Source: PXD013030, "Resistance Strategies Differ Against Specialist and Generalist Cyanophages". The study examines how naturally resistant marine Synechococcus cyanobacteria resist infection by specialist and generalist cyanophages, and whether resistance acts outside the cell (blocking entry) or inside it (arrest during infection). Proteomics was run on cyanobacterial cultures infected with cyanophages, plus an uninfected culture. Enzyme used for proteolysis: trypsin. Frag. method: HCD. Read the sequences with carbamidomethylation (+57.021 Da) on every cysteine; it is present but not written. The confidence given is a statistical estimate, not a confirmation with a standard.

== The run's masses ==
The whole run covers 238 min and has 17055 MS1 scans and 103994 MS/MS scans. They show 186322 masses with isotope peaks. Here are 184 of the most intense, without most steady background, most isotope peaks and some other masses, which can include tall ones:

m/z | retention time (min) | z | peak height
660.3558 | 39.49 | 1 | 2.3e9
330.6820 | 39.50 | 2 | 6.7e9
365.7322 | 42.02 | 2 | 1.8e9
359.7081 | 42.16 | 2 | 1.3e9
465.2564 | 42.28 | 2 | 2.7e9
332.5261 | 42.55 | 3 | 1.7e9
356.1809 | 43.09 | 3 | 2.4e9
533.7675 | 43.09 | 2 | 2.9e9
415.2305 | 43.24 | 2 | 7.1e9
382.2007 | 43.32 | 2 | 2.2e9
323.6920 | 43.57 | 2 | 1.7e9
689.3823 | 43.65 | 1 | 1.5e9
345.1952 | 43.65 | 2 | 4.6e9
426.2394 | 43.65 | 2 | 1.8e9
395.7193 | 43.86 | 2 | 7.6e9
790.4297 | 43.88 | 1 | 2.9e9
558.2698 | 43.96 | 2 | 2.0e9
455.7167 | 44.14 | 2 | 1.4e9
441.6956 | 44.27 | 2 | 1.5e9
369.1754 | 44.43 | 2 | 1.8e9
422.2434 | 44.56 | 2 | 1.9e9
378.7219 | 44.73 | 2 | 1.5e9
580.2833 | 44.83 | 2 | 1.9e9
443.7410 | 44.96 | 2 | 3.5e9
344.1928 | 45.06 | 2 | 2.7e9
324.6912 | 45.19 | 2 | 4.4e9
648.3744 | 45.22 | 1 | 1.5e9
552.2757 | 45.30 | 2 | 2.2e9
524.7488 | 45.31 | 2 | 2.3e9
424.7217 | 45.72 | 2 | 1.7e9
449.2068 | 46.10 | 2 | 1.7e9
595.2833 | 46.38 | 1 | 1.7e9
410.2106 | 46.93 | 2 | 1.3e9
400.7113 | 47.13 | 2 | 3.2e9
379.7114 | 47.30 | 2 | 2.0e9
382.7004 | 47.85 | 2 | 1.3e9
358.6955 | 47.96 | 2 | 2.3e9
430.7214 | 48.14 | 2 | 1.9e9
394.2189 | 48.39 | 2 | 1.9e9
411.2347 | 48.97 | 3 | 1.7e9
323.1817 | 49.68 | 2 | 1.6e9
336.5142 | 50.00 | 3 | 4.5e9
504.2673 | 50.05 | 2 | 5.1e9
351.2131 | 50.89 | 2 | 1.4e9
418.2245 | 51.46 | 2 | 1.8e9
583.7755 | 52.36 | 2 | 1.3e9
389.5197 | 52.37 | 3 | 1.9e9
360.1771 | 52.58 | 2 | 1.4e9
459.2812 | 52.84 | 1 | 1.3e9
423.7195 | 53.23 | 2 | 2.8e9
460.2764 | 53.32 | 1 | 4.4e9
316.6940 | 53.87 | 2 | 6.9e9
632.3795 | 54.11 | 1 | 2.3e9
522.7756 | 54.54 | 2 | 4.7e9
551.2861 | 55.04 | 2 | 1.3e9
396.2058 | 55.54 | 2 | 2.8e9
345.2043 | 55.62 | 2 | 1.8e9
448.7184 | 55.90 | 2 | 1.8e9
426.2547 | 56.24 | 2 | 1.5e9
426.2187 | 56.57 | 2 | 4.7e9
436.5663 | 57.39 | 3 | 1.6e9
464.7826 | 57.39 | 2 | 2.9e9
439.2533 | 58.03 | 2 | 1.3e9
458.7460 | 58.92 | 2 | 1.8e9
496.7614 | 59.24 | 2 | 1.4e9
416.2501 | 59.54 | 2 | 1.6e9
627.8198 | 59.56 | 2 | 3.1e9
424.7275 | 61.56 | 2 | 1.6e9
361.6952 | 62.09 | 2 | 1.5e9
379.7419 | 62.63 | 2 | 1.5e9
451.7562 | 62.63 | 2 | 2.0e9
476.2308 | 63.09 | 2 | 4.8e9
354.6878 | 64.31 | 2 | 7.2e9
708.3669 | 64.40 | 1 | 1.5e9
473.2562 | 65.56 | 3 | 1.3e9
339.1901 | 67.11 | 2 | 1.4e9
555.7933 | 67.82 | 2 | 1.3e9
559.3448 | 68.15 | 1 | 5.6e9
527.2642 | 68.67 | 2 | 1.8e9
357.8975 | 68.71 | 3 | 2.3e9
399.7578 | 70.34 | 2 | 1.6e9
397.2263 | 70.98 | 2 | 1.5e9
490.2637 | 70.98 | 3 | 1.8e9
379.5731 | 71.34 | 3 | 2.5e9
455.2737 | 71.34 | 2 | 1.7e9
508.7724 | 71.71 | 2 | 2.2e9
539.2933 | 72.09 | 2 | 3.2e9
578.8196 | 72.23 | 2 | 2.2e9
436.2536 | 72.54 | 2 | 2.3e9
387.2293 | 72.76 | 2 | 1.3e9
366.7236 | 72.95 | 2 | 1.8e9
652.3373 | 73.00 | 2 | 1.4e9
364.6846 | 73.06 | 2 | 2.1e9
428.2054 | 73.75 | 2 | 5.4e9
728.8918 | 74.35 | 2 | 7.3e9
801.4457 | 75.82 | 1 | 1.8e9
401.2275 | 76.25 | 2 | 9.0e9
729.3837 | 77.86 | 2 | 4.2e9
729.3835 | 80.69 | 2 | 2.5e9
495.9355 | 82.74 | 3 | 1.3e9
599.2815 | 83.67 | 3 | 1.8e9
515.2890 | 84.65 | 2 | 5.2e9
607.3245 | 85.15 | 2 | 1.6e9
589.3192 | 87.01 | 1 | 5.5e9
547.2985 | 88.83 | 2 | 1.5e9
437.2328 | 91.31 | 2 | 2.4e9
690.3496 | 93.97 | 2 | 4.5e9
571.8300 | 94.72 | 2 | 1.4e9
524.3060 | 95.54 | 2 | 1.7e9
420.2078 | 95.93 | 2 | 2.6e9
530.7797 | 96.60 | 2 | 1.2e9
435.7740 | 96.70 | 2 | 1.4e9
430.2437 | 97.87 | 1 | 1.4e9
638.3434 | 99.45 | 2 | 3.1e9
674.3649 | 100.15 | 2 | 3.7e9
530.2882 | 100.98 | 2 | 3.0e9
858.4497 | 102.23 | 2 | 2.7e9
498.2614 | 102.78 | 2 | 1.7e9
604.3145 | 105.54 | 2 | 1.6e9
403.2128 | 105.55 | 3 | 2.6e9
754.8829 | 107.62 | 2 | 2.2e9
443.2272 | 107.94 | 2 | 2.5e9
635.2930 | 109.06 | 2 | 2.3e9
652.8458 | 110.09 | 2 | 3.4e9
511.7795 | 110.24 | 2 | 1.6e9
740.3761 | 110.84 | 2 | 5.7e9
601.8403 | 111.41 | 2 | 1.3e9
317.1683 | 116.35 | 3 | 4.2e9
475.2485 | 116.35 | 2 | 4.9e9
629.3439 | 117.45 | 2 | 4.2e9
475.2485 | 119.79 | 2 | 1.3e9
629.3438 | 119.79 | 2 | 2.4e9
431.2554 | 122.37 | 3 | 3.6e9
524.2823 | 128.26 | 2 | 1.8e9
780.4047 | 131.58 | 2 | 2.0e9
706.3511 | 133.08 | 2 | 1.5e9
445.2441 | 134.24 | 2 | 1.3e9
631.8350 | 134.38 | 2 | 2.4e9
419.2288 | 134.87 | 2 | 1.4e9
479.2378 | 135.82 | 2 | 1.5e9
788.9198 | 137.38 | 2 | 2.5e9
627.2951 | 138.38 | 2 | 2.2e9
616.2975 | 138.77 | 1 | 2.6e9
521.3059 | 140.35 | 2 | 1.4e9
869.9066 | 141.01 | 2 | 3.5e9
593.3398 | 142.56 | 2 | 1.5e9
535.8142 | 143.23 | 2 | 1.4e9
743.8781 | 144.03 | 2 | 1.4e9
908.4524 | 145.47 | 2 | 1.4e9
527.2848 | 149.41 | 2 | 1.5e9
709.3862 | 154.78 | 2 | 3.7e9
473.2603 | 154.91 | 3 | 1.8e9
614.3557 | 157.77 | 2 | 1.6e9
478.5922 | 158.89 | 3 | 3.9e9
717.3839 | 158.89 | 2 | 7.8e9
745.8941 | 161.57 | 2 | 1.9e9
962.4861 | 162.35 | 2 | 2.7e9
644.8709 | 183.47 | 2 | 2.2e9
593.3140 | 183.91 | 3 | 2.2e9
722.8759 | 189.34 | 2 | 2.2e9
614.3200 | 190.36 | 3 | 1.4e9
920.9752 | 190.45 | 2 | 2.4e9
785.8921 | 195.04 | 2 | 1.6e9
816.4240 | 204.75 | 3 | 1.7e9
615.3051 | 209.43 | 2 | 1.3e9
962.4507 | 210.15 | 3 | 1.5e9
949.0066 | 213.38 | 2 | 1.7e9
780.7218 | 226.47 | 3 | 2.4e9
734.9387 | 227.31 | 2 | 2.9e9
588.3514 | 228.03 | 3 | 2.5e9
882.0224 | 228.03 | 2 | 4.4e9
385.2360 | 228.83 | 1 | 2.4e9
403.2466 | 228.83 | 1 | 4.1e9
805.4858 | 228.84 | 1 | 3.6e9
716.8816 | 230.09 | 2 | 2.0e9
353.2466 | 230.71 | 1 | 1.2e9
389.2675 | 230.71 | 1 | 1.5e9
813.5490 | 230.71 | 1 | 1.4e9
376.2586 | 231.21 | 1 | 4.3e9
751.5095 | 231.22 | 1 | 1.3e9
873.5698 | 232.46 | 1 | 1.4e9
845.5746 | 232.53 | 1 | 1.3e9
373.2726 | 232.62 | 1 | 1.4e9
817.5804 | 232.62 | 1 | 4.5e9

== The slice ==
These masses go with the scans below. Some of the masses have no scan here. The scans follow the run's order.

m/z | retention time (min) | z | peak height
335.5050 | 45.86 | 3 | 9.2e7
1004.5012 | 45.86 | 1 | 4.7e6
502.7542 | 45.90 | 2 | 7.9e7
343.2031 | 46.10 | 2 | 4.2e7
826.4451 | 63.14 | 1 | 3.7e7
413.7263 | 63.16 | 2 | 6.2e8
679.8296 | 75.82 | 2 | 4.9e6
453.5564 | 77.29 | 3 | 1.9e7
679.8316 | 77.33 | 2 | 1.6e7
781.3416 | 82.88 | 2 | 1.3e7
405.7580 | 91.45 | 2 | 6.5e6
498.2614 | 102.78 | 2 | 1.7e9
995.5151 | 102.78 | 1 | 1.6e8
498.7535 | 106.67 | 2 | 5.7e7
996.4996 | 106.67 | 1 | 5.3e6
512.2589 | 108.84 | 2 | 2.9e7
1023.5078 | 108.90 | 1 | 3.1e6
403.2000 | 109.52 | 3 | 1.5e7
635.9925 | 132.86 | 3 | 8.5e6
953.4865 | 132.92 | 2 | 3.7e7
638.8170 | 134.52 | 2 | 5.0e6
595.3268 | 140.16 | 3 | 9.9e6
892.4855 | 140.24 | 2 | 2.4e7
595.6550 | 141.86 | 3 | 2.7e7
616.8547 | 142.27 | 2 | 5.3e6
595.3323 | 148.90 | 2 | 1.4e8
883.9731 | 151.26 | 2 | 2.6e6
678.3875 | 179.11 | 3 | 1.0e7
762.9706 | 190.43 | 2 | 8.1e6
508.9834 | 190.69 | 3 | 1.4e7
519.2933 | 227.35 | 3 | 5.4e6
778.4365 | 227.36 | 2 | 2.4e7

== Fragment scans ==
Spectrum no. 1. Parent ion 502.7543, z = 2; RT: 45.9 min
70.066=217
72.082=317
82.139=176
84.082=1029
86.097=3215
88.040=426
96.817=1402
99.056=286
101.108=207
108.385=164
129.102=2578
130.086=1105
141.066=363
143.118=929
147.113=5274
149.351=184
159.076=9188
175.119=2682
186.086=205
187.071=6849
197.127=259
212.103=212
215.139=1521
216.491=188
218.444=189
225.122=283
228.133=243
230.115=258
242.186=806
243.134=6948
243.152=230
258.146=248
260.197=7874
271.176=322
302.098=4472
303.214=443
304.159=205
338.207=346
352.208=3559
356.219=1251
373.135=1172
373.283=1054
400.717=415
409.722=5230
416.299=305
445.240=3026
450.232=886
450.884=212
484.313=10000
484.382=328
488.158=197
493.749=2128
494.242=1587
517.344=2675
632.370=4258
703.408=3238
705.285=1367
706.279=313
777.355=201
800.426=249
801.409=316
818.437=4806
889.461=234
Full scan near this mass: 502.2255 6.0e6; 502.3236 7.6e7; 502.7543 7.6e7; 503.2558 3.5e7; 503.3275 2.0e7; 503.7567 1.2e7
Candidates, best first:
#1 DADADTLKR, confident, 99%
Peak annotations: 175.119 [y1] | 303.214 [y2] | 416.299 [y3] | 517.344 [y4] | 632.370 [y5] | 703.408 [y6] | 352.208 [y6 2+] | 818.437 [y7] | 409.722 [y7 2+] | 445.240 [y8 2+] | 187.071 [b2] | 302.098 [b3] | 373.135 [b4] | 488.158 [b5] | 800.426 [y7-H2O] | 801.409 [y7-NH3] | 400.717 [y7-H2O 2+] | 88.040 [a1] | 159.076 [a2] | 493.749 [precursor-H2O 2+] | 494.242 [precursor-NH3 2+] | 197.127 [TL-H2O internal] | 215.139 [TL internal] | 242.186 [LK internal] | 84.082 [imm K-NH3] | 86.097 [imm L/I] | 101.108 [imm K]

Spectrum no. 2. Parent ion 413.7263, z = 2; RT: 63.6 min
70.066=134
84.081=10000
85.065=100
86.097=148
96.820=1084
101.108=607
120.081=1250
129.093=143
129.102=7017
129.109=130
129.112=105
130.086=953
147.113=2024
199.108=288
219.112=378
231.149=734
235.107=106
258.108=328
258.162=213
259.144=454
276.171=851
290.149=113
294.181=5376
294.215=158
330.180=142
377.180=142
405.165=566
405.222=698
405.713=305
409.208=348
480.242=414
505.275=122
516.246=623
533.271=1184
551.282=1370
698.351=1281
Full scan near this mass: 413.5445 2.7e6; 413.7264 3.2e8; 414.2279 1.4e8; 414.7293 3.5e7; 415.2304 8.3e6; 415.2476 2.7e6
Candidates, best first:
#1 KFAADFK, confident, 99%
Peak annotations: 147.113 [y1] | 294.181 [y2] | 409.208 [y3] | 480.242 [y4] | 551.282 [y5] | 698.351 [y6] | 276.171 [b2] | 533.271 [b5] | 129.102 [y1-H2O] | 130.086 [y1-NH3] | 258.162 [b2-H2O] | 259.144 [b2-NH3] | 330.180 [b3-NH3] | 516.246 [b5-NH3] | 101.108 [a1] | 505.275 [a5] | 219.112 [FA internal] | 258.108 [AAD internal] | 290.149 [FAA internal] | 84.081 [imm K-NH3] | 120.081 [imm F]

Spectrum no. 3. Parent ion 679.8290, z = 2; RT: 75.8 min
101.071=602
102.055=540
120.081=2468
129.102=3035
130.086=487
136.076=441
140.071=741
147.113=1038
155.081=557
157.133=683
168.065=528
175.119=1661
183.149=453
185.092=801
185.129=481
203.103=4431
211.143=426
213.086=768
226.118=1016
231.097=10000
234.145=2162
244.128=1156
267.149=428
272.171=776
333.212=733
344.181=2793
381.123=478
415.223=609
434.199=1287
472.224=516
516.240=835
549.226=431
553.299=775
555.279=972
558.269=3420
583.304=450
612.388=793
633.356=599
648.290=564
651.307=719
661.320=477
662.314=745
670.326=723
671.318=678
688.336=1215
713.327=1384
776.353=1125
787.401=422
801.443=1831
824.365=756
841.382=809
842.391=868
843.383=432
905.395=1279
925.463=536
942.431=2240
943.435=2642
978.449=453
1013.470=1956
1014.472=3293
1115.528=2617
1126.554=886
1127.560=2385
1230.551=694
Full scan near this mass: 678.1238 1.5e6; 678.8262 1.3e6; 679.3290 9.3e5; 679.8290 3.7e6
Candidates, best first:
#1 KDPLEQVDSGDR, confident, 99%
Peak annotations: 175.119 [y1] | 434.199 [y4] | 549.226 [y5] | 648.290 [y6] | 776.353 [y7] | 905.395 [y8] | 1115.528 [y10] | 558.269 [y10 2+] | 1230.551 [y11] | 244.128 [b2] | 583.304 [b5] | 925.463 [b8] | 226.118 [b2-H2O] | 671.318 [precursor-NH3 2+] | 101.071 [imm Q] | 102.055 [imm E]
Looks chimeric with: TELATQCGYVSK, 2+, precursor 678.83. Ions: 147.113 [y1] | 231.097 [b2] | 234.145 [y2] | 333.212 [y3] | 344.181 [b3] | 553.299 [y5] | 713.327 [y6] | 841.382 [y7] | 942.431 [y8] | 1013.470 [y9] | 1126.554 [y10]

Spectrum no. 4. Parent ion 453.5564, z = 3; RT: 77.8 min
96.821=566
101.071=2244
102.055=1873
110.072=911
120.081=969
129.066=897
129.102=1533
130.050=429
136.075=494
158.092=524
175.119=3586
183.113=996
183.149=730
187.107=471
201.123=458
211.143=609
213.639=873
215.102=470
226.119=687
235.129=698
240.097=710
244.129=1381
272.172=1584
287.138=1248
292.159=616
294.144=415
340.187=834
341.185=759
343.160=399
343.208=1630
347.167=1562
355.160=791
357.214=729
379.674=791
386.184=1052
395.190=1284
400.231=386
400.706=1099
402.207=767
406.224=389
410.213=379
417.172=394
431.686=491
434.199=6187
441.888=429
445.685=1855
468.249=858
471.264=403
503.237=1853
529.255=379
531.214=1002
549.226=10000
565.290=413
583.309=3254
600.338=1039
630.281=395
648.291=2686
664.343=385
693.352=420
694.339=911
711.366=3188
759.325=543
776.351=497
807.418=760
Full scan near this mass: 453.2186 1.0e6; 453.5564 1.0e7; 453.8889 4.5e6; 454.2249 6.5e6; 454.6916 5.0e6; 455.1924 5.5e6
Same neutral mass as scan 3, at another charge, but 2 min later. Recurring here: that scan's b2, b5, y1, y4, y5, y6 and y7.
Candidates, best first:
#1 KDPLEQVDSGDR, confident, 99%
Peak annotations: 175.119 [y1] | 347.167 [y3] | 434.199 [y4] | 549.226 [y5] | 648.291 [y6] | 776.351 [y7] | 244.129 [b2] | 341.185 [b3] | 583.309 [b5] | 292.159 [b5 2+] | 711.366 [b6] | 158.092 [y1-NH3] | 417.172 [y4-NH3] | 531.214 [y5-H2O] | 630.281 [y6-H2O] | 759.325 [y7-NH3] | 379.674 [y7-H2O 2+] | 226.119 [b2-H2O] | 693.352 [b6-H2O] | 694.339 [b6-NH3] | 183.149 [PL-CO internal] | 187.107 [VD-CO internal] | 211.143 [PL internal] | 215.102 [VD internal] | 340.187 [PLE internal] | 343.160 [QVD internal] | 101.071 [imm Q] | 102.055 [imm E]

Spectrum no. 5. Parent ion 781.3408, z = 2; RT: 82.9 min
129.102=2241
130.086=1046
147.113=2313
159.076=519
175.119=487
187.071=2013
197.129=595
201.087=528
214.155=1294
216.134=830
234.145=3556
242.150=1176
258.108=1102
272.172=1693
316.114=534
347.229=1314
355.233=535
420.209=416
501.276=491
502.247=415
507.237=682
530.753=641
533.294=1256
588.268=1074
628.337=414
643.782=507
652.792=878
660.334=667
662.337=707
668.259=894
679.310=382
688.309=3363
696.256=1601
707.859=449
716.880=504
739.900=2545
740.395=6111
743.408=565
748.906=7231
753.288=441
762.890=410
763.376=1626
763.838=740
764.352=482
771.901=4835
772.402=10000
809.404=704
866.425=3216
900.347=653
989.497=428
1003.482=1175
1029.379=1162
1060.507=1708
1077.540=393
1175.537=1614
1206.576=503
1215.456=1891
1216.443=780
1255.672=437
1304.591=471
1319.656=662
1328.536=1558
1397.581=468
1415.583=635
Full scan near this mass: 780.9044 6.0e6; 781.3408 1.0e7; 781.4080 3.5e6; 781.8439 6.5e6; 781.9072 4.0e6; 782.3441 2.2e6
Candidates, best first:
#1 GEAEDGHGFEGELSK, confident, 99%
Peak annotations: 147.113 [y1] | 234.145 [y2] | 347.229 [y3] | 533.294 [y5] | 662.337 [y6] | 809.404 [y7] | 866.425 [y8] | 1003.482 [y9] | 502.247 [y9 2+] | 1060.507 [y10] | 530.753 [y10 2+] | 1175.537 [y11] | 588.268 [y11 2+] | 652.792 [y12 2+] | 688.309 [y13 2+] | 187.071 [b2] | 258.108 [b3] | 696.256 [b7] | 753.288 [b8] | 900.347 [b9] | 1215.456 [b12] | 1328.536 [b13] | 1415.583 [b14] | 129.102 [y1-H2O] | 130.086 [y1-NH3] | 216.134 [y2-H2O] | 643.782 [y12-H2O 2+] | 679.310 [y13-H2O 2+] | 159.076 [a2] | 668.259 [a7] | 201.087 [EA internal] | 316.114 [AED internal]
Looks chimeric with: QLLEM(ox)RPGLSGSEK, 2+, precursor 780.91. Ions: 242.150 [b2] | 355.233 [b3] | 420.209 [y4] | 507.237 [y5] | 1077.540 [y10] | 1206.576 [y11] | 1319.656 [y12]

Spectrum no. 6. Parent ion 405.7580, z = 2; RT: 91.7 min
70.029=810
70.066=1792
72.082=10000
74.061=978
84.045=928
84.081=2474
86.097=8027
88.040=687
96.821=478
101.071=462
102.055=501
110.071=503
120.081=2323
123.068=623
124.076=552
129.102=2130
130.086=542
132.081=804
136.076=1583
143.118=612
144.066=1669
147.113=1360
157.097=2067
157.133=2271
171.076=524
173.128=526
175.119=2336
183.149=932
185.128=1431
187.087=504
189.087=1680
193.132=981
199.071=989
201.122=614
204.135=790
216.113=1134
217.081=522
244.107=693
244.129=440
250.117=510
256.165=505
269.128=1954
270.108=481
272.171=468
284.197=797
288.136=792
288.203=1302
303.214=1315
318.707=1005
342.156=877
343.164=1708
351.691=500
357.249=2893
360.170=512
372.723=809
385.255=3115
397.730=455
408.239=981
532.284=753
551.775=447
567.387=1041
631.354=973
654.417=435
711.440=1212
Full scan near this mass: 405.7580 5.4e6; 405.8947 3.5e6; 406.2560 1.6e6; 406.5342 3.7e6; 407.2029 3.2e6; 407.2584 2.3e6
Candidates, best first:
#1 VGSPLPLK, confident, 99%
Peak annotations: 147.113 [y1] | 357.249 [y3] | 567.387 [y5] | 284.197 [y5 2+] | 654.417 [y6] | 711.440 [y7] | 157.097 [b2] | 244.129 [b3] | 130.086 [y1-NH3] | 318.707 [y6-H2O 2+] | 129.102 [a2] | 70.066 [imm P] | 72.082 [imm V] | 84.081 [imm K-NH3] | 86.097 [imm L/I]

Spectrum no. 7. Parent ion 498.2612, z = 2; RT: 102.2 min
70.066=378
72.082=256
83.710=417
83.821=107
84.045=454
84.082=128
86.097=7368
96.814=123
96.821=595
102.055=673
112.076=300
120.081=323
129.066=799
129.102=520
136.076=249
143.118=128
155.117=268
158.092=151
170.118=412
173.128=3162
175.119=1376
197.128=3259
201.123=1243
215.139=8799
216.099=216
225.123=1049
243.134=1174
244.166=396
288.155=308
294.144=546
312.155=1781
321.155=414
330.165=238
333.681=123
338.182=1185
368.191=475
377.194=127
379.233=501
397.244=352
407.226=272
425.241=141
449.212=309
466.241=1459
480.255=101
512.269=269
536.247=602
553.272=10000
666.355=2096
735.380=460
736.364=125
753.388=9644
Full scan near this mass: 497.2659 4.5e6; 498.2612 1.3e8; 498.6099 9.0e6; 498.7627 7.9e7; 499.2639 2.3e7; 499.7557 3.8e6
Candidates, best first:
#1 EISLSQYR, confident, 99%
Peak annotations: 175.119 [y1] | 338.182 [y2] | 466.241 [y3] | 553.272 [y4] | 666.355 [y5] | 333.681 [y5 2+] | 753.388 [y6] | 377.194 [y6 2+] | 243.134 [b2] | 330.165 [b3] | 158.092 [y1-NH3] | 321.155 [y2-NH3] | 449.212 [y3-NH3] | 536.247 [y4-NH3] | 735.380 [y6-H2O] | 736.364 [y6-NH3] | 368.191 [y6-H2O 2+] | 225.123 [b2-H2O] | 312.155 [b3-H2O] | 425.241 [b4-H2O] | 512.269 [b5-H2O] | 102.055 [a1] | 215.139 [a2] | 173.128 [IS-CO internal] | 201.123 [IS internal] | 216.099 [SQ internal] | 288.155 [SLS internal] | 84.045 [imm E-H2O] | 86.097 [imm L/I] | 136.076 [imm Y]

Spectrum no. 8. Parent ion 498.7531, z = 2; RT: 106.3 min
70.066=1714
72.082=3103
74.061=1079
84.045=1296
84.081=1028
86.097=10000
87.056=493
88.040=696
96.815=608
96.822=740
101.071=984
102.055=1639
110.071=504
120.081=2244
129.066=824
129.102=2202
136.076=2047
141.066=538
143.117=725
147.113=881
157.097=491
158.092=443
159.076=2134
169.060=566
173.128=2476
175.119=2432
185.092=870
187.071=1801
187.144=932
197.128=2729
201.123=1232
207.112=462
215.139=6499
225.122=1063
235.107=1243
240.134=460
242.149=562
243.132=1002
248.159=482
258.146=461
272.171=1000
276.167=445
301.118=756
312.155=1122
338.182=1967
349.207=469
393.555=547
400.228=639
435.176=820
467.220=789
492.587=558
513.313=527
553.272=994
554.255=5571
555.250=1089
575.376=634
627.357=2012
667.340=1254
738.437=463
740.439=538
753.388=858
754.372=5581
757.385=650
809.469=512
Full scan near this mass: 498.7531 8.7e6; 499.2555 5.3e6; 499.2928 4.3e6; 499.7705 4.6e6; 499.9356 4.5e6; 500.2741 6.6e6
Against scan 7, the neutral mass is about 0.98 Da heavier. Shared peaks include scan 7's b2, y1 and y2. Moved by the same mass: scan 7's y3 to 467.220, y4 to 554.255, y5 to 667.340, y6 to 754.372.
Candidates, best first:
#1 EISLSQ(deam)YR, confident, 99%
Peak annotations: 175.119 [y1] | 338.182 [y2] | 467.220 [y3] | 554.255 [y4] | 667.340 [y5] | 754.372 [y6] | 243.132 [b2] | 158.092 [y1-NH3] | 225.122 [b2-H2O] | 312.155 [b3-H2O] | 102.055 [a1] | 215.139 [a2] | 173.128 [IS-CO internal] | 201.123 [IS internal] | 84.045 [imm E-H2O] | 86.097 [imm L/I] | 136.076 [imm Y]

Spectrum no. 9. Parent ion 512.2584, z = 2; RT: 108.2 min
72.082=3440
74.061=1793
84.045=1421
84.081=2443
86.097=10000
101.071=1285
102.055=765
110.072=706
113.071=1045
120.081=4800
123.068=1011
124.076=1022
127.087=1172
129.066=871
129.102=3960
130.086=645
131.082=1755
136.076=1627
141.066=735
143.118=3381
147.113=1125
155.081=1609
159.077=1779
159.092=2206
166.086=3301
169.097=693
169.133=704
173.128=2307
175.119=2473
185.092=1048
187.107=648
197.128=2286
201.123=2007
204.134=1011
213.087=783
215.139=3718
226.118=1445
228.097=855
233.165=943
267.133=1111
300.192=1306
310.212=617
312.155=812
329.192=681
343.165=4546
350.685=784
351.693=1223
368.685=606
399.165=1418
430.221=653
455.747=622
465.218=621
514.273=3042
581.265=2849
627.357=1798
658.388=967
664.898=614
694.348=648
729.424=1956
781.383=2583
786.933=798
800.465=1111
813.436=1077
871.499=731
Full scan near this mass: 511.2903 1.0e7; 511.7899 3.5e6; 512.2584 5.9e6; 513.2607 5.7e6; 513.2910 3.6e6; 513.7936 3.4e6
Compared with scan 7, the neutral mass is about 27.99 Da heavier. Recurring here: scan 7's y1. Moved by the same mass: that scan's y4 to 581.265, y5 to 694.348, y6 to 781.383.
Candidates, best first:
#1 EISLS(fo)QYR, likely, 70%
#2 other, unlikely, 30%
Peak annotations: 175.119 [y1] | 581.265 [y4] | 694.348 [y5] | 781.383 [y6] | 312.155 [b3-H2O] | 102.055 [a1] | 215.139 [a2] | 84.045 [imm E-H2O] | 86.097 [imm L/I] | 101.071 [imm Q] | 136.076 [imm Y]

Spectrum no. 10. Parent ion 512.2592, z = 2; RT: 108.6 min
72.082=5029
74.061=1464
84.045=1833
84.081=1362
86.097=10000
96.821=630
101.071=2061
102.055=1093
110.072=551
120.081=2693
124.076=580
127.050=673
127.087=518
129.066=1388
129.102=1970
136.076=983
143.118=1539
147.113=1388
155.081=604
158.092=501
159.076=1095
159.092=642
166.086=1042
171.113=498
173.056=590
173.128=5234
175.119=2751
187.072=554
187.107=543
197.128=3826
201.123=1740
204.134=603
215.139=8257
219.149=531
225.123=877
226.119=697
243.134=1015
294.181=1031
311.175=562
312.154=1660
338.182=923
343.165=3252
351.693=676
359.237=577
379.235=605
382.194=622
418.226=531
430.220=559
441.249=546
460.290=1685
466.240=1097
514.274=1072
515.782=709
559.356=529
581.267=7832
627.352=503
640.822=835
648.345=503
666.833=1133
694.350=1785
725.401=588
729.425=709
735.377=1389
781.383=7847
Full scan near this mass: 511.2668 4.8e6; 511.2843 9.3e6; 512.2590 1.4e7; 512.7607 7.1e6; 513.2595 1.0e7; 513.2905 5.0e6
Relative to scan 7, this peptide measures about 28.00 Da heavier. Recurring here: that scan's b2, y1, y2 and y3. Moved by the same mass: scan 7's y4 to 581.267, y5 to 694.350, y6 to 781.383.
Candidates, best first:
#1 EISLS(fo)QYR, probable, 90%
Peak annotations: 175.119 [y1] | 338.182 [y2] | 466.240 [y3] | 581.267 [y4] | 694.350 [y5] | 781.383 [y6] | 243.134 [b2] | 158.092 [y1-NH3] | 382.194 [y6-H2O 2+] | 225.123 [b2-H2O] | 312.154 [b3-H2O] | 102.055 [a1] | 215.139 [a2] | 173.128 [IS-CO internal] | 201.123 [IS internal] | 84.045 [imm E-H2O] | 86.097 [imm L/I] | 101.071 [imm Q] | 136.076 [imm Y]

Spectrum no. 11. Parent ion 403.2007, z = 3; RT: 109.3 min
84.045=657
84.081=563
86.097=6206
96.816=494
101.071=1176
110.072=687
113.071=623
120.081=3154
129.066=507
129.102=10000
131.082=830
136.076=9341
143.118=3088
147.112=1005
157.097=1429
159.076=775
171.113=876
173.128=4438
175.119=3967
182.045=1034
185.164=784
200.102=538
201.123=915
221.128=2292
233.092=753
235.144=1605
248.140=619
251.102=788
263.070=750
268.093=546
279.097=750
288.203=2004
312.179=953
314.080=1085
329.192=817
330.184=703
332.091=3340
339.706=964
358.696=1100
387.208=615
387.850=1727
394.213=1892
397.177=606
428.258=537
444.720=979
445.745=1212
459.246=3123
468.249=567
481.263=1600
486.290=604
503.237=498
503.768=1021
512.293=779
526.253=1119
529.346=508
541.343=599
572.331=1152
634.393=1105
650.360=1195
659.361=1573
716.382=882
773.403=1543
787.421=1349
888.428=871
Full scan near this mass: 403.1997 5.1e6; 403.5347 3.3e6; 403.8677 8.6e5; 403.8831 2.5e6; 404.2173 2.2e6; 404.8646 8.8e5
Candidates, best first:
#1 GVYDNSIFHR, confident, 99%
Peak annotations: 175.119 [y1] | 312.179 [y2] | 459.246 [y3] | 572.331 [y4] | 659.361 [y5] | 330.184 [y5 2+] | 773.403 [y6] | 387.208 [y6 2+] | 888.428 [y7] | 444.720 [y7 2+] | 526.253 [y8 2+] | 157.097 [b2] | 129.102 [a2] | 173.128 [SI-CO internal] | 201.123 [SI internal] | 251.102 [YD-CO internal] | 279.097 [YD internal] | 86.097 [imm L/I] | 110.072 [imm H] | 120.081 [imm F] | 136.076 [imm Y]

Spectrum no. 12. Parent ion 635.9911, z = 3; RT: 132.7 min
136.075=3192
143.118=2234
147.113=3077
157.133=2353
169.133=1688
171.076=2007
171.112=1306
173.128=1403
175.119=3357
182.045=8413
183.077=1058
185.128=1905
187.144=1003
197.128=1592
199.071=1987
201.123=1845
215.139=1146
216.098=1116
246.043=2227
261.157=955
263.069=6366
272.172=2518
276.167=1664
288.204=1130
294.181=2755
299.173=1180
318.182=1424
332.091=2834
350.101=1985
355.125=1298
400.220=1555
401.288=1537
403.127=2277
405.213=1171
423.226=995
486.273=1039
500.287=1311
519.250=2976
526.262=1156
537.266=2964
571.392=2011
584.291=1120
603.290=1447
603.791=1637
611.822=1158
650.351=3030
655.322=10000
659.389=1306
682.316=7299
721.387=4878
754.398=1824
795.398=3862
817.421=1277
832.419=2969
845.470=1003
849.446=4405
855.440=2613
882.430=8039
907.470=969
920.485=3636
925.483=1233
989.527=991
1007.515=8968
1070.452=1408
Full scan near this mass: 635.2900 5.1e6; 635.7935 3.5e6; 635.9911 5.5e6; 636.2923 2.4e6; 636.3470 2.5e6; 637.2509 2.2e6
Candidates, best first:
#1 ALNTPVTGGNVSLYNETR, confident, 99%
Peak annotations: 175.119 [y1] | 276.167 [y2] | 405.213 [y3] | 519.250 [y4] | 682.316 [y5] | 795.398 [y6] | 882.430 [y7] | 185.128 [b2] | 299.173 [b3] | 400.220 [b4] | 754.398 [b8] | 925.483 [b10] | 907.470 [b10-H2O] | 1007.515 [b11-NH3] | 157.133 [a2] | 216.098 [TGG internal] | 526.262 [PVTGGN internal] | 136.075 [imm Y]

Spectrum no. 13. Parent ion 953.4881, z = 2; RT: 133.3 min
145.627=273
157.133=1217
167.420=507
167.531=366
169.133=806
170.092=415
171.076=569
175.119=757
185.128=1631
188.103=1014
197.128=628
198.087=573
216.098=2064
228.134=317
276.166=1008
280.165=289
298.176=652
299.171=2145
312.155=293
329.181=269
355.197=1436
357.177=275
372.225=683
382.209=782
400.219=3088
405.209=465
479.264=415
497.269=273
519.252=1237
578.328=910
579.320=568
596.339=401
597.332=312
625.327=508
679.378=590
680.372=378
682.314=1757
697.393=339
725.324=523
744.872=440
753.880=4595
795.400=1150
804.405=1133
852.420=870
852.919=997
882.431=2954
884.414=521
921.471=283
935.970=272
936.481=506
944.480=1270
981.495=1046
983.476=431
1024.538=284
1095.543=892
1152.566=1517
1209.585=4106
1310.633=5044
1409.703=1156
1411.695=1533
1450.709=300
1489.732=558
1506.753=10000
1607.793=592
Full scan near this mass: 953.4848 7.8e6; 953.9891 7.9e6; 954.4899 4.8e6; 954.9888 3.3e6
The same neutral mass as scan 12, in a different charge state. Shared peaks include scan 12's b4, y1, y2, y3, y4, y5, y6 and y7.
Candidates, best first:
#1 ALNTPVTGGNVSLYNETR, confident, 99%
Peak annotations: 175.119 [y1] | 276.166 [y2] | 405.209 [y3] | 519.252 [y4] | 682.314 [y5] | 795.400 [y6] | 882.431 [y7] | 981.495 [y8] | 1095.543 [y9] | 1152.566 [y10] | 1209.585 [y11] | 1310.633 [y12] | 1409.703 [y13] | 1506.753 [y14] | 753.880 [y14 2+] | 1607.793 [y15] | 804.405 [y15 2+] | 185.128 [b2] | 299.171 [b3] | 400.219 [b4] | 497.269 [b5] | 596.339 [b6] | 697.393 [b7] | 1024.538 [b11] | 1489.732 [y14-NH3] | 744.872 [y14-H2O 2+] | 852.420 [y16-H2O 2+] | 852.919 [y16-NH3 2+] | 382.209 [b4-H2O] | 479.264 [b5-H2O] | 578.328 [b6-H2O] | 679.378 [b7-H2O] | 157.133 [a2] | 372.225 [a4] | 944.480 [precursor-H2O 2+] | 169.133 [PV-CO internal] | 188.103 [NT-CO internal] | 197.128 [PV internal] | 198.087 [NT-H2O internal] | 216.098 [NT internal] | 228.134 [LN internal] | 280.165 [TPV-H2O internal] | 298.176 [TPV internal] | 329.181 [LNT internal] | 355.197 [PVTG internal]

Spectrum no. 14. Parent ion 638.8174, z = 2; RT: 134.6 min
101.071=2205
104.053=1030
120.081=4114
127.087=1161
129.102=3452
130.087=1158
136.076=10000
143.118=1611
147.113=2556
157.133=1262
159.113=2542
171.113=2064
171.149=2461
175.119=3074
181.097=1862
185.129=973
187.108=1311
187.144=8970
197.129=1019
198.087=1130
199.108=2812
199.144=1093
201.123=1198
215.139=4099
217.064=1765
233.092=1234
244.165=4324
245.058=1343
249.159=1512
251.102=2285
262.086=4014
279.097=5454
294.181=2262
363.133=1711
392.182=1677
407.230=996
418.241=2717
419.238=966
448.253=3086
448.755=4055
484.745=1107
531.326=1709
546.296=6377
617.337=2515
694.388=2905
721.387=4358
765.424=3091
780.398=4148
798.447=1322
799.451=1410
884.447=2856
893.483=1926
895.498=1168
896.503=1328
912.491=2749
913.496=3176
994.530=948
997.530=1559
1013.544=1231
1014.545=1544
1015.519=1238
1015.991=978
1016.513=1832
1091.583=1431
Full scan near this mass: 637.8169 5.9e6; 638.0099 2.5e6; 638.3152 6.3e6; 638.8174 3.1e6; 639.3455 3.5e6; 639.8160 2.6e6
Candidates, best first:
#1 YDLYGSVAYPK picked at isotope +1, confident, 99%
Peak annotations: 147.113 [y1] | 244.165 [y2] | 407.230 [y3] | 721.387 [y7] | 884.447 [y8] | 997.530 [y9] | 279.097 [b2] | 392.182 [b3] | 129.102 [y1-H2O] | 130.087 [y1-NH3] | 251.102 [a2] | 136.076 [imm Y]

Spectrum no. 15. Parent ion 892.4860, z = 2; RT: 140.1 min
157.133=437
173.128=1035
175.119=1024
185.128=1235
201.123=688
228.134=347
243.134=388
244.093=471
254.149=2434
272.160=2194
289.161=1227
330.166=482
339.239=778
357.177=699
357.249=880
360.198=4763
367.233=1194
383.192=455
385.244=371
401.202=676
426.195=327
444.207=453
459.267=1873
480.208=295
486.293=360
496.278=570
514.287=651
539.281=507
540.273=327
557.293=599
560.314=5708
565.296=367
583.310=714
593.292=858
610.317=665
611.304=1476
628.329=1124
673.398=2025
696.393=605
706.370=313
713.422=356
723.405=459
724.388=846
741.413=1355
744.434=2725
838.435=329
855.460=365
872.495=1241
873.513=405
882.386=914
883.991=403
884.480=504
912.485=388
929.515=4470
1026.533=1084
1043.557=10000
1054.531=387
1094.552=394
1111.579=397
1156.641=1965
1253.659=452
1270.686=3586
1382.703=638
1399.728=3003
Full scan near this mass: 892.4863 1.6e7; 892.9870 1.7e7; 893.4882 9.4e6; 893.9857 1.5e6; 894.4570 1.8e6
Candidates, best first:
#1 LASIENINGQAITVANR, confident, 99%
Peak annotations: 175.119 [y1] | 289.161 [y2] | 360.198 [y3] | 459.267 [y4] | 560.314 [y5] | 673.398 [y6] | 744.434 [y7] | 872.495 [y8] | 929.515 [y9] | 1043.557 [y10] | 1156.641 [y11] | 1270.686 [y12] | 1399.728 [y13] | 185.128 [b2] | 272.160 [b3] | 385.244 [b4] | 514.287 [b5] | 628.329 [b6] | 741.413 [b7] | 855.460 [b8] | 912.485 [b9] | 1111.579 [b11] | 1026.533 [y10-NH3] | 1253.659 [y12-NH3] | 1382.703 [y13-NH3] | 254.149 [b3-H2O] | 367.233 [b4-H2O] | 496.278 [b5-H2O] | 610.317 [b6-H2O] | 611.304 [b6-NH3] | 723.405 [b7-H2O] | 724.388 [b7-NH3] | 838.435 [b8-NH3] | 1094.552 [b11-NH3] | 157.133 [a2] | 357.249 [a4] | 486.293 [a5] | 713.422 [a7] | 884.480 [a9] | 173.128 [SI-CO internal] | 201.123 [SI internal] | 228.134 [NI internal] | 243.134 [IE internal] | 244.093 [EN internal] | 330.166 [SIE internal] | 357.177 [IEN internal] | 401.202 [ASIE internal] | 444.207 [SIEN internal]

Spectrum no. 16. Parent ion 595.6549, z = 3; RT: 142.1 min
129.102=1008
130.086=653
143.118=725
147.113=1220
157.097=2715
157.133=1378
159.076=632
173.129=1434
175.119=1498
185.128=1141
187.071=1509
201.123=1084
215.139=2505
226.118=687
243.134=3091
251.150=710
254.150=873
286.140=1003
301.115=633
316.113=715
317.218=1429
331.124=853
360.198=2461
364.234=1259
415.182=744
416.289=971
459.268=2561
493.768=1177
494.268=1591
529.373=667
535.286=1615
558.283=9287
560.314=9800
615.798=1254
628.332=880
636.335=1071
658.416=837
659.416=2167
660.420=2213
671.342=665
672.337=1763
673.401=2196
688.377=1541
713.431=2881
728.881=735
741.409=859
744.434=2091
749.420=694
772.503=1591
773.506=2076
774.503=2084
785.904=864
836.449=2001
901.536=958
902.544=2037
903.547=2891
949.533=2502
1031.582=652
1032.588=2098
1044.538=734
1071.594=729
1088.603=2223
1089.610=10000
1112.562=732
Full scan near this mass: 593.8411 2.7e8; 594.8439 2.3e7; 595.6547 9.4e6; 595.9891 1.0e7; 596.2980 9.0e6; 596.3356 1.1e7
Against scan 15, the neutral mass is about 0.99 Da heavier. Shared peaks include that scan's b6, b7, y1, y3, y4, y5, y6 and y7. Shifted by that mass: that scan's b11 to 1112.562, y10 to 1044.538.
Candidates, best first:
#1 LASIENIN(deam)GQAITVANR, probable, 95%
#2 LASIENINGQ(deam)AITVANR, unlikely, 5%
The peaks do not settle the modification site.
Peak annotations (top candidate): 175.119 [y1] | 360.198 [y3] | 459.268 [y4] | 560.314 [y5] | 673.401 [y6] | 744.434 [y7] | 1044.538 [y10] | 636.335 [y12 2+] | 836.449 [y16 2+] | 185.128 [b2] | 628.332 [b6] | 741.409 [b7] | 1112.562 [b11] | 254.150 [b3-H2O] | 157.133 [a2] | 286.140 [IN(deam)G internal] | 301.115 [N(deam)GQ internal]

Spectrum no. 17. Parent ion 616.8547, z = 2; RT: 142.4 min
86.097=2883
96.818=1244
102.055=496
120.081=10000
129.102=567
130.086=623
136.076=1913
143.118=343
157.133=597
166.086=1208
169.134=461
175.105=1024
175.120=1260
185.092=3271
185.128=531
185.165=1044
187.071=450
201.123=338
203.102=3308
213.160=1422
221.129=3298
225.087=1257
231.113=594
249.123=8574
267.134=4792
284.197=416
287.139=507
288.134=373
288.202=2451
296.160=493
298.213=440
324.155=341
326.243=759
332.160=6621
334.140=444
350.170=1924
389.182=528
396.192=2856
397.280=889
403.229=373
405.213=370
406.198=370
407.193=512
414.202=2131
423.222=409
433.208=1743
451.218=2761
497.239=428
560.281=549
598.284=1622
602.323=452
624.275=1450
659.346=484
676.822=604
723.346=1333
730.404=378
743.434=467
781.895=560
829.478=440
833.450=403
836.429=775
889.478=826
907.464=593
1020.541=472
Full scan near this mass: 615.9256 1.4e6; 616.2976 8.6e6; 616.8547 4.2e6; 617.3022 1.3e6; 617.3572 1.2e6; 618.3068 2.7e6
Candidates, best first:
#1 VLLALVGTGM(ox)SR, probable, 90%
Peak annotations: 175.120 [y1] | 624.275 [y6] | 723.346 [y7] | 836.429 [y8] | 907.464 [y9] | 1020.541 [y10] | 213.160 [b2] | 326.243 [b3] | 397.280 [b4] | 560.281 [y6-CH4SO] | 659.346 [y7-CH4SO] | 185.165 [a2] | 86.097 [imm L/I]

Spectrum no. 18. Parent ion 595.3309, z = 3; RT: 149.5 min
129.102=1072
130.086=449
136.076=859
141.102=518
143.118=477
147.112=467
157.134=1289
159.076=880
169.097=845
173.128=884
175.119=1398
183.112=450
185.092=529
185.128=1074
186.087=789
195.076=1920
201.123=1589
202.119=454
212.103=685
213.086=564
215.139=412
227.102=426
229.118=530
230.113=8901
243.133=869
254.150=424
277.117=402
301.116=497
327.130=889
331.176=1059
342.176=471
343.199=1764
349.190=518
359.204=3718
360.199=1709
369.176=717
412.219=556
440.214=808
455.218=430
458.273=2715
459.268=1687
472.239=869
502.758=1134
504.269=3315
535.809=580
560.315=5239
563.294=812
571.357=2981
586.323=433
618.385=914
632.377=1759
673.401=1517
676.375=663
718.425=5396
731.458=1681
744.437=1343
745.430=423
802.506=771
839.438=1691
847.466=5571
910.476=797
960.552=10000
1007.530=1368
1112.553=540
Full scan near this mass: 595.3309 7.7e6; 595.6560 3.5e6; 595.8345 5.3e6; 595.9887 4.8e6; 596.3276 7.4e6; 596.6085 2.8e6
Same neutral mass as scan 15, in a different charge state, but 9 min later. Recurring here: scan 15's b2, y1, y3, y4, y5, y6 and y7.
Candidates, best first:
#1 LASIENINGQAITVANR, probable, 90%
Peak annotations: 175.119 [y1] | 360.199 [y3] | 459.268 [y4] | 560.315 [y5] | 673.401 [y6] | 744.437 [y7] | 185.128 [b2] | 254.150 [b3-H2O] | 157.134 [a2]
Looks chimeric with: TQLEFIVPSR, 2+, precursor 595.33. Ions: 230.113 [b2] | 343.199 [b3] | 359.204 [y3] | 458.273 [y4] | 472.239 [b4] | 571.357 [y5] | 718.425 [y6] | 847.466 [y7] | 960.552 [y8]

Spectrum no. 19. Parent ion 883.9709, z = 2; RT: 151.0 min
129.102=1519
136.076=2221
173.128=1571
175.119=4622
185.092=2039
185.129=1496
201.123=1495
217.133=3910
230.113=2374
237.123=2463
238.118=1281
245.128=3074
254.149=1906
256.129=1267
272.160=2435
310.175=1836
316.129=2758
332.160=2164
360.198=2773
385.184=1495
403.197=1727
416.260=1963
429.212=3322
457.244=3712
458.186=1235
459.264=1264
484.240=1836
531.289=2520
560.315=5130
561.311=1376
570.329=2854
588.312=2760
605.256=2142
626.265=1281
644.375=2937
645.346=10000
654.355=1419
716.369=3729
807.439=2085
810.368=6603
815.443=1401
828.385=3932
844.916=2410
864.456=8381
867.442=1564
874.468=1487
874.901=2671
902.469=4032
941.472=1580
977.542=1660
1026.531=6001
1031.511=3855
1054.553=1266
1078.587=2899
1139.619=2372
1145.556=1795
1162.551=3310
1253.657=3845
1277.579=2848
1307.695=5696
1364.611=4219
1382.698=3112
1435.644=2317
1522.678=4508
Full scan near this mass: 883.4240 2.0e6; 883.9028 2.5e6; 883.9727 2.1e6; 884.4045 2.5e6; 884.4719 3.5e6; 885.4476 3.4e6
Against scan 15, this peptide measures about 17.03 Da lighter. Recurring here: that scan's b2, b3, y1, y3, y4 and y5. Shifted by that mass: scan 15's y10 to 1026.531, y11 to 1139.619, y12 to 1253.657, y13 to 1382.698.
Candidates, best first:
#1 LASIENIN(-nh3)GQAITVANR, possible, 55%
#2 LASIENINGQ(-nh3)AITVANR, unlikely, 20%
#3 other, unlikely, 25%
The peaks do not settle the modification site.
Peak annotations (top candidate): 175.119 [y1] | 360.198 [y3] | 459.264 [y4] | 560.315 [y5] | 1026.531 [y10] | 1139.619 [y11] | 1253.657 [y12] | 1382.698 [y13] | 185.129 [b2] | 272.160 [b3] | 561.311 [y11-H2O 2+] | 254.149 [b3-H2O]

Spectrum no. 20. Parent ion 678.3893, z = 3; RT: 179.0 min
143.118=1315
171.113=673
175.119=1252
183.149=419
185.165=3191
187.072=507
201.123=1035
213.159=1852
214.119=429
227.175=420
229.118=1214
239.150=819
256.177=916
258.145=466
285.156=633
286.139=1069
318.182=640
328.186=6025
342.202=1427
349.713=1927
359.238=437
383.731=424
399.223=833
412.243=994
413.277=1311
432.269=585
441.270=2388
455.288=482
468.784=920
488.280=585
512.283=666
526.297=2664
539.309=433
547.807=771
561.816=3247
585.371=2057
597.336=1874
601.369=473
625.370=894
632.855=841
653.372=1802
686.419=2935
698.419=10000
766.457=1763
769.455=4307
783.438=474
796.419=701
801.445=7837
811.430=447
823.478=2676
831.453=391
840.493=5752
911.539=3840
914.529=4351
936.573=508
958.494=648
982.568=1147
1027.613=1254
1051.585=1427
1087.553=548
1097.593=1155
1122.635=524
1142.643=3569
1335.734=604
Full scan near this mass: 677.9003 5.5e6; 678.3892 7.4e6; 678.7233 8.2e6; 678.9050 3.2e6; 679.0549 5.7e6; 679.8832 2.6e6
Candidates, best first:
#1 VRPGGSVLGLDAAAAPLELAR, confident, 99%
Peak annotations: 175.119 [y1] | 359.238 [y3] | 488.280 [y4] | 601.369 [y5] | 698.419 [y6] | 349.713 [y6 2+] | 769.455 [y7] | 840.493 [y8] | 982.568 [y10] | 1097.593 [y11] | 256.177 [b2] | 653.372 [b7] | 766.457 [b8] | 383.731 [b8 2+] | 823.478 [b9] | 412.243 [b9 2+] | 468.784 [b10 2+] | 1051.585 [b11] | 526.297 [b11 2+] | 1122.635 [b12] | 561.816 [b12 2+] | 597.336 [b13 2+] | 632.855 [b14 2+] | 1335.734 [b15] | 239.150 [b2-NH3] | 318.182 [b7-H2O 2+] | 143.118 [LG-CO internal] | 171.113 [LG internal] | 185.165 [VL-CO internal] | 187.072 [DA internal] | 201.123 [LD-CO internal] | 213.159 [VL internal] | 214.119 [AAA internal] | 229.118 [LD internal] | 285.156 [AAAA internal] | 286.139 [GLD internal] | 399.223 [LGLD internal]

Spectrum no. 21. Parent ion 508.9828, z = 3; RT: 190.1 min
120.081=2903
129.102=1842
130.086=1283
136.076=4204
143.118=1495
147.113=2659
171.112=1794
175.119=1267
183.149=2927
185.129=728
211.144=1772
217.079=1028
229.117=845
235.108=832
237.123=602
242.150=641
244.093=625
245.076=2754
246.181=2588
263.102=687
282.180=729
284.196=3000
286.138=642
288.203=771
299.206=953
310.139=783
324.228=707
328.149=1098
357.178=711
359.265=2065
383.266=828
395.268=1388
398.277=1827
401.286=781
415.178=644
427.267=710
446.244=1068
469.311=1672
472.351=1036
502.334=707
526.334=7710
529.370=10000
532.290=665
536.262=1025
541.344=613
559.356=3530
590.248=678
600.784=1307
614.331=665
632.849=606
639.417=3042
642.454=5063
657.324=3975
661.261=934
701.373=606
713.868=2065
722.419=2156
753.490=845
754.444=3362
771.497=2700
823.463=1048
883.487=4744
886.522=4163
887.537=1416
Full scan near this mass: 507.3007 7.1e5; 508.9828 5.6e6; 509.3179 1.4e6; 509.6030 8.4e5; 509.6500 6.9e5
Candidates, best first:
#1 KAVVAGLDELGLLVK, confident, 99%
Peak annotations: 147.113 [y1] | 246.181 [y2] | 359.265 [y3] | 472.351 [y4] | 529.370 [y5] | 642.454 [y6] | 771.497 [y7] | 886.522 [y8] | 299.206 [b3] | 398.277 [b4] | 469.311 [b5] | 526.334 [b6] | 639.417 [b7] | 754.444 [b8] | 883.487 [b9] | 129.102 [y1-H2O] | 130.086 [y1-NH3] | 753.490 [y7-H2O] | 282.180 [b3-NH3] | 143.118 [AV-CO internal] | 171.112 [AV internal] | 217.079 [DE-CO internal] | 229.117 [LD internal] | 242.150 [AGL internal] | 245.076 [DE internal] | 284.196 [LGL internal] | 286.138 [GLD internal] | 357.178 [AGLD internal] | 383.266 [GLLV internal] | 415.178 [GLDE internal]

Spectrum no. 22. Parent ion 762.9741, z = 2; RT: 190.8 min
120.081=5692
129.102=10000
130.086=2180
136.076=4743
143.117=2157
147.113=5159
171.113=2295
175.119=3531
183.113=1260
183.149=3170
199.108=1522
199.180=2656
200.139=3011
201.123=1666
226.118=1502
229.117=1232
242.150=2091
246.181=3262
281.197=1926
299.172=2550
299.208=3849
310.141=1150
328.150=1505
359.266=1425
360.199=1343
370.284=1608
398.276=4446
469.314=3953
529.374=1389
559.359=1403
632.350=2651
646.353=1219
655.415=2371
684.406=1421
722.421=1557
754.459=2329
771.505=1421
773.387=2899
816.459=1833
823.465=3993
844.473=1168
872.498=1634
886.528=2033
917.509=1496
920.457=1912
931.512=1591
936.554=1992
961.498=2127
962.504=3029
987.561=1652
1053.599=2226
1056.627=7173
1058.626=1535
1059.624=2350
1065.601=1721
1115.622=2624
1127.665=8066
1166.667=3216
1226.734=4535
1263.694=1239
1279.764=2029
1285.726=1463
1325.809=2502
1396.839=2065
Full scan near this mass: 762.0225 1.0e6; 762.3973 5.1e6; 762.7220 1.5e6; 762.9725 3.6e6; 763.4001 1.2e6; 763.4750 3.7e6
Same neutral mass as scan 21, in a different charge state. Shared peaks include that scan's b5, b8, y1, y2, y3, y5, y7 and y8.
Candidates, best first:
#1 KAVVAGLDELGLLVK, confident, 99%
Peak annotations: 147.113 [y1] | 246.181 [y2] | 359.266 [y3] | 529.374 [y5] | 771.505 [y7] | 886.528 [y8] | 1056.627 [y10] | 1127.665 [y11] | 1226.734 [y12] | 1325.809 [y13] | 1396.839 [y14] | 200.139 [b2] | 299.208 [b3] | 398.276 [b4] | 469.314 [b5] | 754.459 [b8] | 1053.599 [b11] | 1166.667 [b12] | 1279.764 [b13] | 129.102 [y1-H2O] | 130.086 [y1-NH3] | 183.113 [b2-NH3] | 281.197 [b3-H2O] | 370.284 [a4] | 143.117 [AV-CO internal] | 171.113 [AV internal] | 201.123 [LD-CO internal] | 229.117 [LD internal]
Looks chimeric with: IQGIGAGFVPAVLER, 2+, precursor 763.94. Ions: 175.119 [y1] | 242.150 [b2] | 299.172 [b3] | 684.406 [y6] | 987.561 [y9] | 1115.622 [y11] | 1285.726 [y13]

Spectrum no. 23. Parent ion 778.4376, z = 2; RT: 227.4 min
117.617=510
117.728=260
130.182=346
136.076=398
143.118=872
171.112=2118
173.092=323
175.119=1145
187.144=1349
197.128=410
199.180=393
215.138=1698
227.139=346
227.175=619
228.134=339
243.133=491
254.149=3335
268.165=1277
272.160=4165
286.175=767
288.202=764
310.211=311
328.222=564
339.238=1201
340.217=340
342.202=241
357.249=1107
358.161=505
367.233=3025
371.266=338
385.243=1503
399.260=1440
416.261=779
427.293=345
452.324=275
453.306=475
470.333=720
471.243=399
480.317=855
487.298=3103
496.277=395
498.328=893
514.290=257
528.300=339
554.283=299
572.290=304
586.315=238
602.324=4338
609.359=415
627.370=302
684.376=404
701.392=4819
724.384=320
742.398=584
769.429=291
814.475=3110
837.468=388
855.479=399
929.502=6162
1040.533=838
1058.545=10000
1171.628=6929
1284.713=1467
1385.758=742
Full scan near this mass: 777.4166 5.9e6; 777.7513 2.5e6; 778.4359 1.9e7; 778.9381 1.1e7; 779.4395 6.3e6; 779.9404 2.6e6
Candidates, best first:
#1 VATLLEDLVDAQLR, confident, 99%
Peak annotations: 175.119 [y1] | 288.202 [y2] | 416.261 [y3] | 487.298 [y4] | 602.324 [y5] | 701.392 [y6] | 814.475 [y7] | 929.502 [y8] | 1058.545 [y9] | 1171.628 [y10] | 586.315 [y10 2+] | 1284.713 [y11] | 1385.758 [y12] | 171.112 [b2] | 272.160 [b3] | 385.243 [b4] | 498.328 [b5] | 627.370 [b6] | 742.398 [b7] | 855.479 [b8] | 1040.533 [y9-H2O] | 254.149 [b3-H2O] | 367.233 [b4-H2O] | 480.317 [b5-H2O] | 609.359 [b6-H2O] | 724.384 [b7-H2O] | 837.468 [b8-H2O] | 143.118 [a2] | 357.249 [a4] | 470.333 [a5] | 769.429 [precursor-H2O 2+] | 173.092 [AT internal] | 187.144 [TL-CO internal] | 197.128 [TL-H2O internal] | 199.180 [LL-CO internal] | 215.138 [TL internal] | 227.175 [LL internal] | 243.133 [LE internal] | 268.165 [ATL-H2O internal] | 286.175 [ATL internal] | 310.211 [TLL-H2O internal] | 328.222 [TLL internal] | 358.161 [LED internal] | 399.260 [ATLL internal] | 471.243 [LLED internal]

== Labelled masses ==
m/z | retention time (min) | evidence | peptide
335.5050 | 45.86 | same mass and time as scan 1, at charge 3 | DADADTLKR
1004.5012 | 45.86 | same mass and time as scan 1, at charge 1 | DADADTLKR
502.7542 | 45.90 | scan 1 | DADADTLKR
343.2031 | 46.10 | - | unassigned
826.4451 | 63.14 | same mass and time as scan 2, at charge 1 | KFAADFK
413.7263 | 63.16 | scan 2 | KFAADFK
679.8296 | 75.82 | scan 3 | KDPLEQVDSGDR
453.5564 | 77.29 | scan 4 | KDPLEQVDSGDR
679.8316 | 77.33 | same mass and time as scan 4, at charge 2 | KDPLEQVDSGDR
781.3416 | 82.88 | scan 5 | GEAEDGHGFEGELSK
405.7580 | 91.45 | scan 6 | VGSPLPLK
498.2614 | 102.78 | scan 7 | EISLSQYR
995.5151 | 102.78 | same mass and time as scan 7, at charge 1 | EISLSQYR
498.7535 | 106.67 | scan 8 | EISLSQ(deam)YR
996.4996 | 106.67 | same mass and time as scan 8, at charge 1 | EISLSQ(deam)YR
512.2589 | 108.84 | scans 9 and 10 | EISLS(fo)QYR
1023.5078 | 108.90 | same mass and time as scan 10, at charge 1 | EISLS(fo)QYR
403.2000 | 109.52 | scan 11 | GVYDNSIFHR
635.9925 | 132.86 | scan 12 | ALNTPVTGGNVSLYNETR
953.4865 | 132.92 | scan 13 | ALNTPVTGGNVSLYNETR
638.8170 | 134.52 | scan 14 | YDLYGSVAYPK picked at isotope +1
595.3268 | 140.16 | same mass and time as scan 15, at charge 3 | LASIENINGQAITVANR
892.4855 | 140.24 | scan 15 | LASIENINGQAITVANR
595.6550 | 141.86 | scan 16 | LASIENIN(deam)GQAITVANR (site uncertain)
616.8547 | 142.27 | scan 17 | VLLALVGTGM(ox)SR
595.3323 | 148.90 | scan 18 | LASIENINGQAITVANR
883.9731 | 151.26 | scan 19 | LASIENIN(-nh3)GQAITVANR (uncertain)
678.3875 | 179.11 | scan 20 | VRPGGSVLGLDAAAAPLELAR
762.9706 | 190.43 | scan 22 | KAVVAGLDELGLLVK
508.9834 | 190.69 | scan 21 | KAVVAGLDELGLLVK
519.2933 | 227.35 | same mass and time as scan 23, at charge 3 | VATLLEDLVDAQLR
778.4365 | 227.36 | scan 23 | VATLLEDLVDAQLR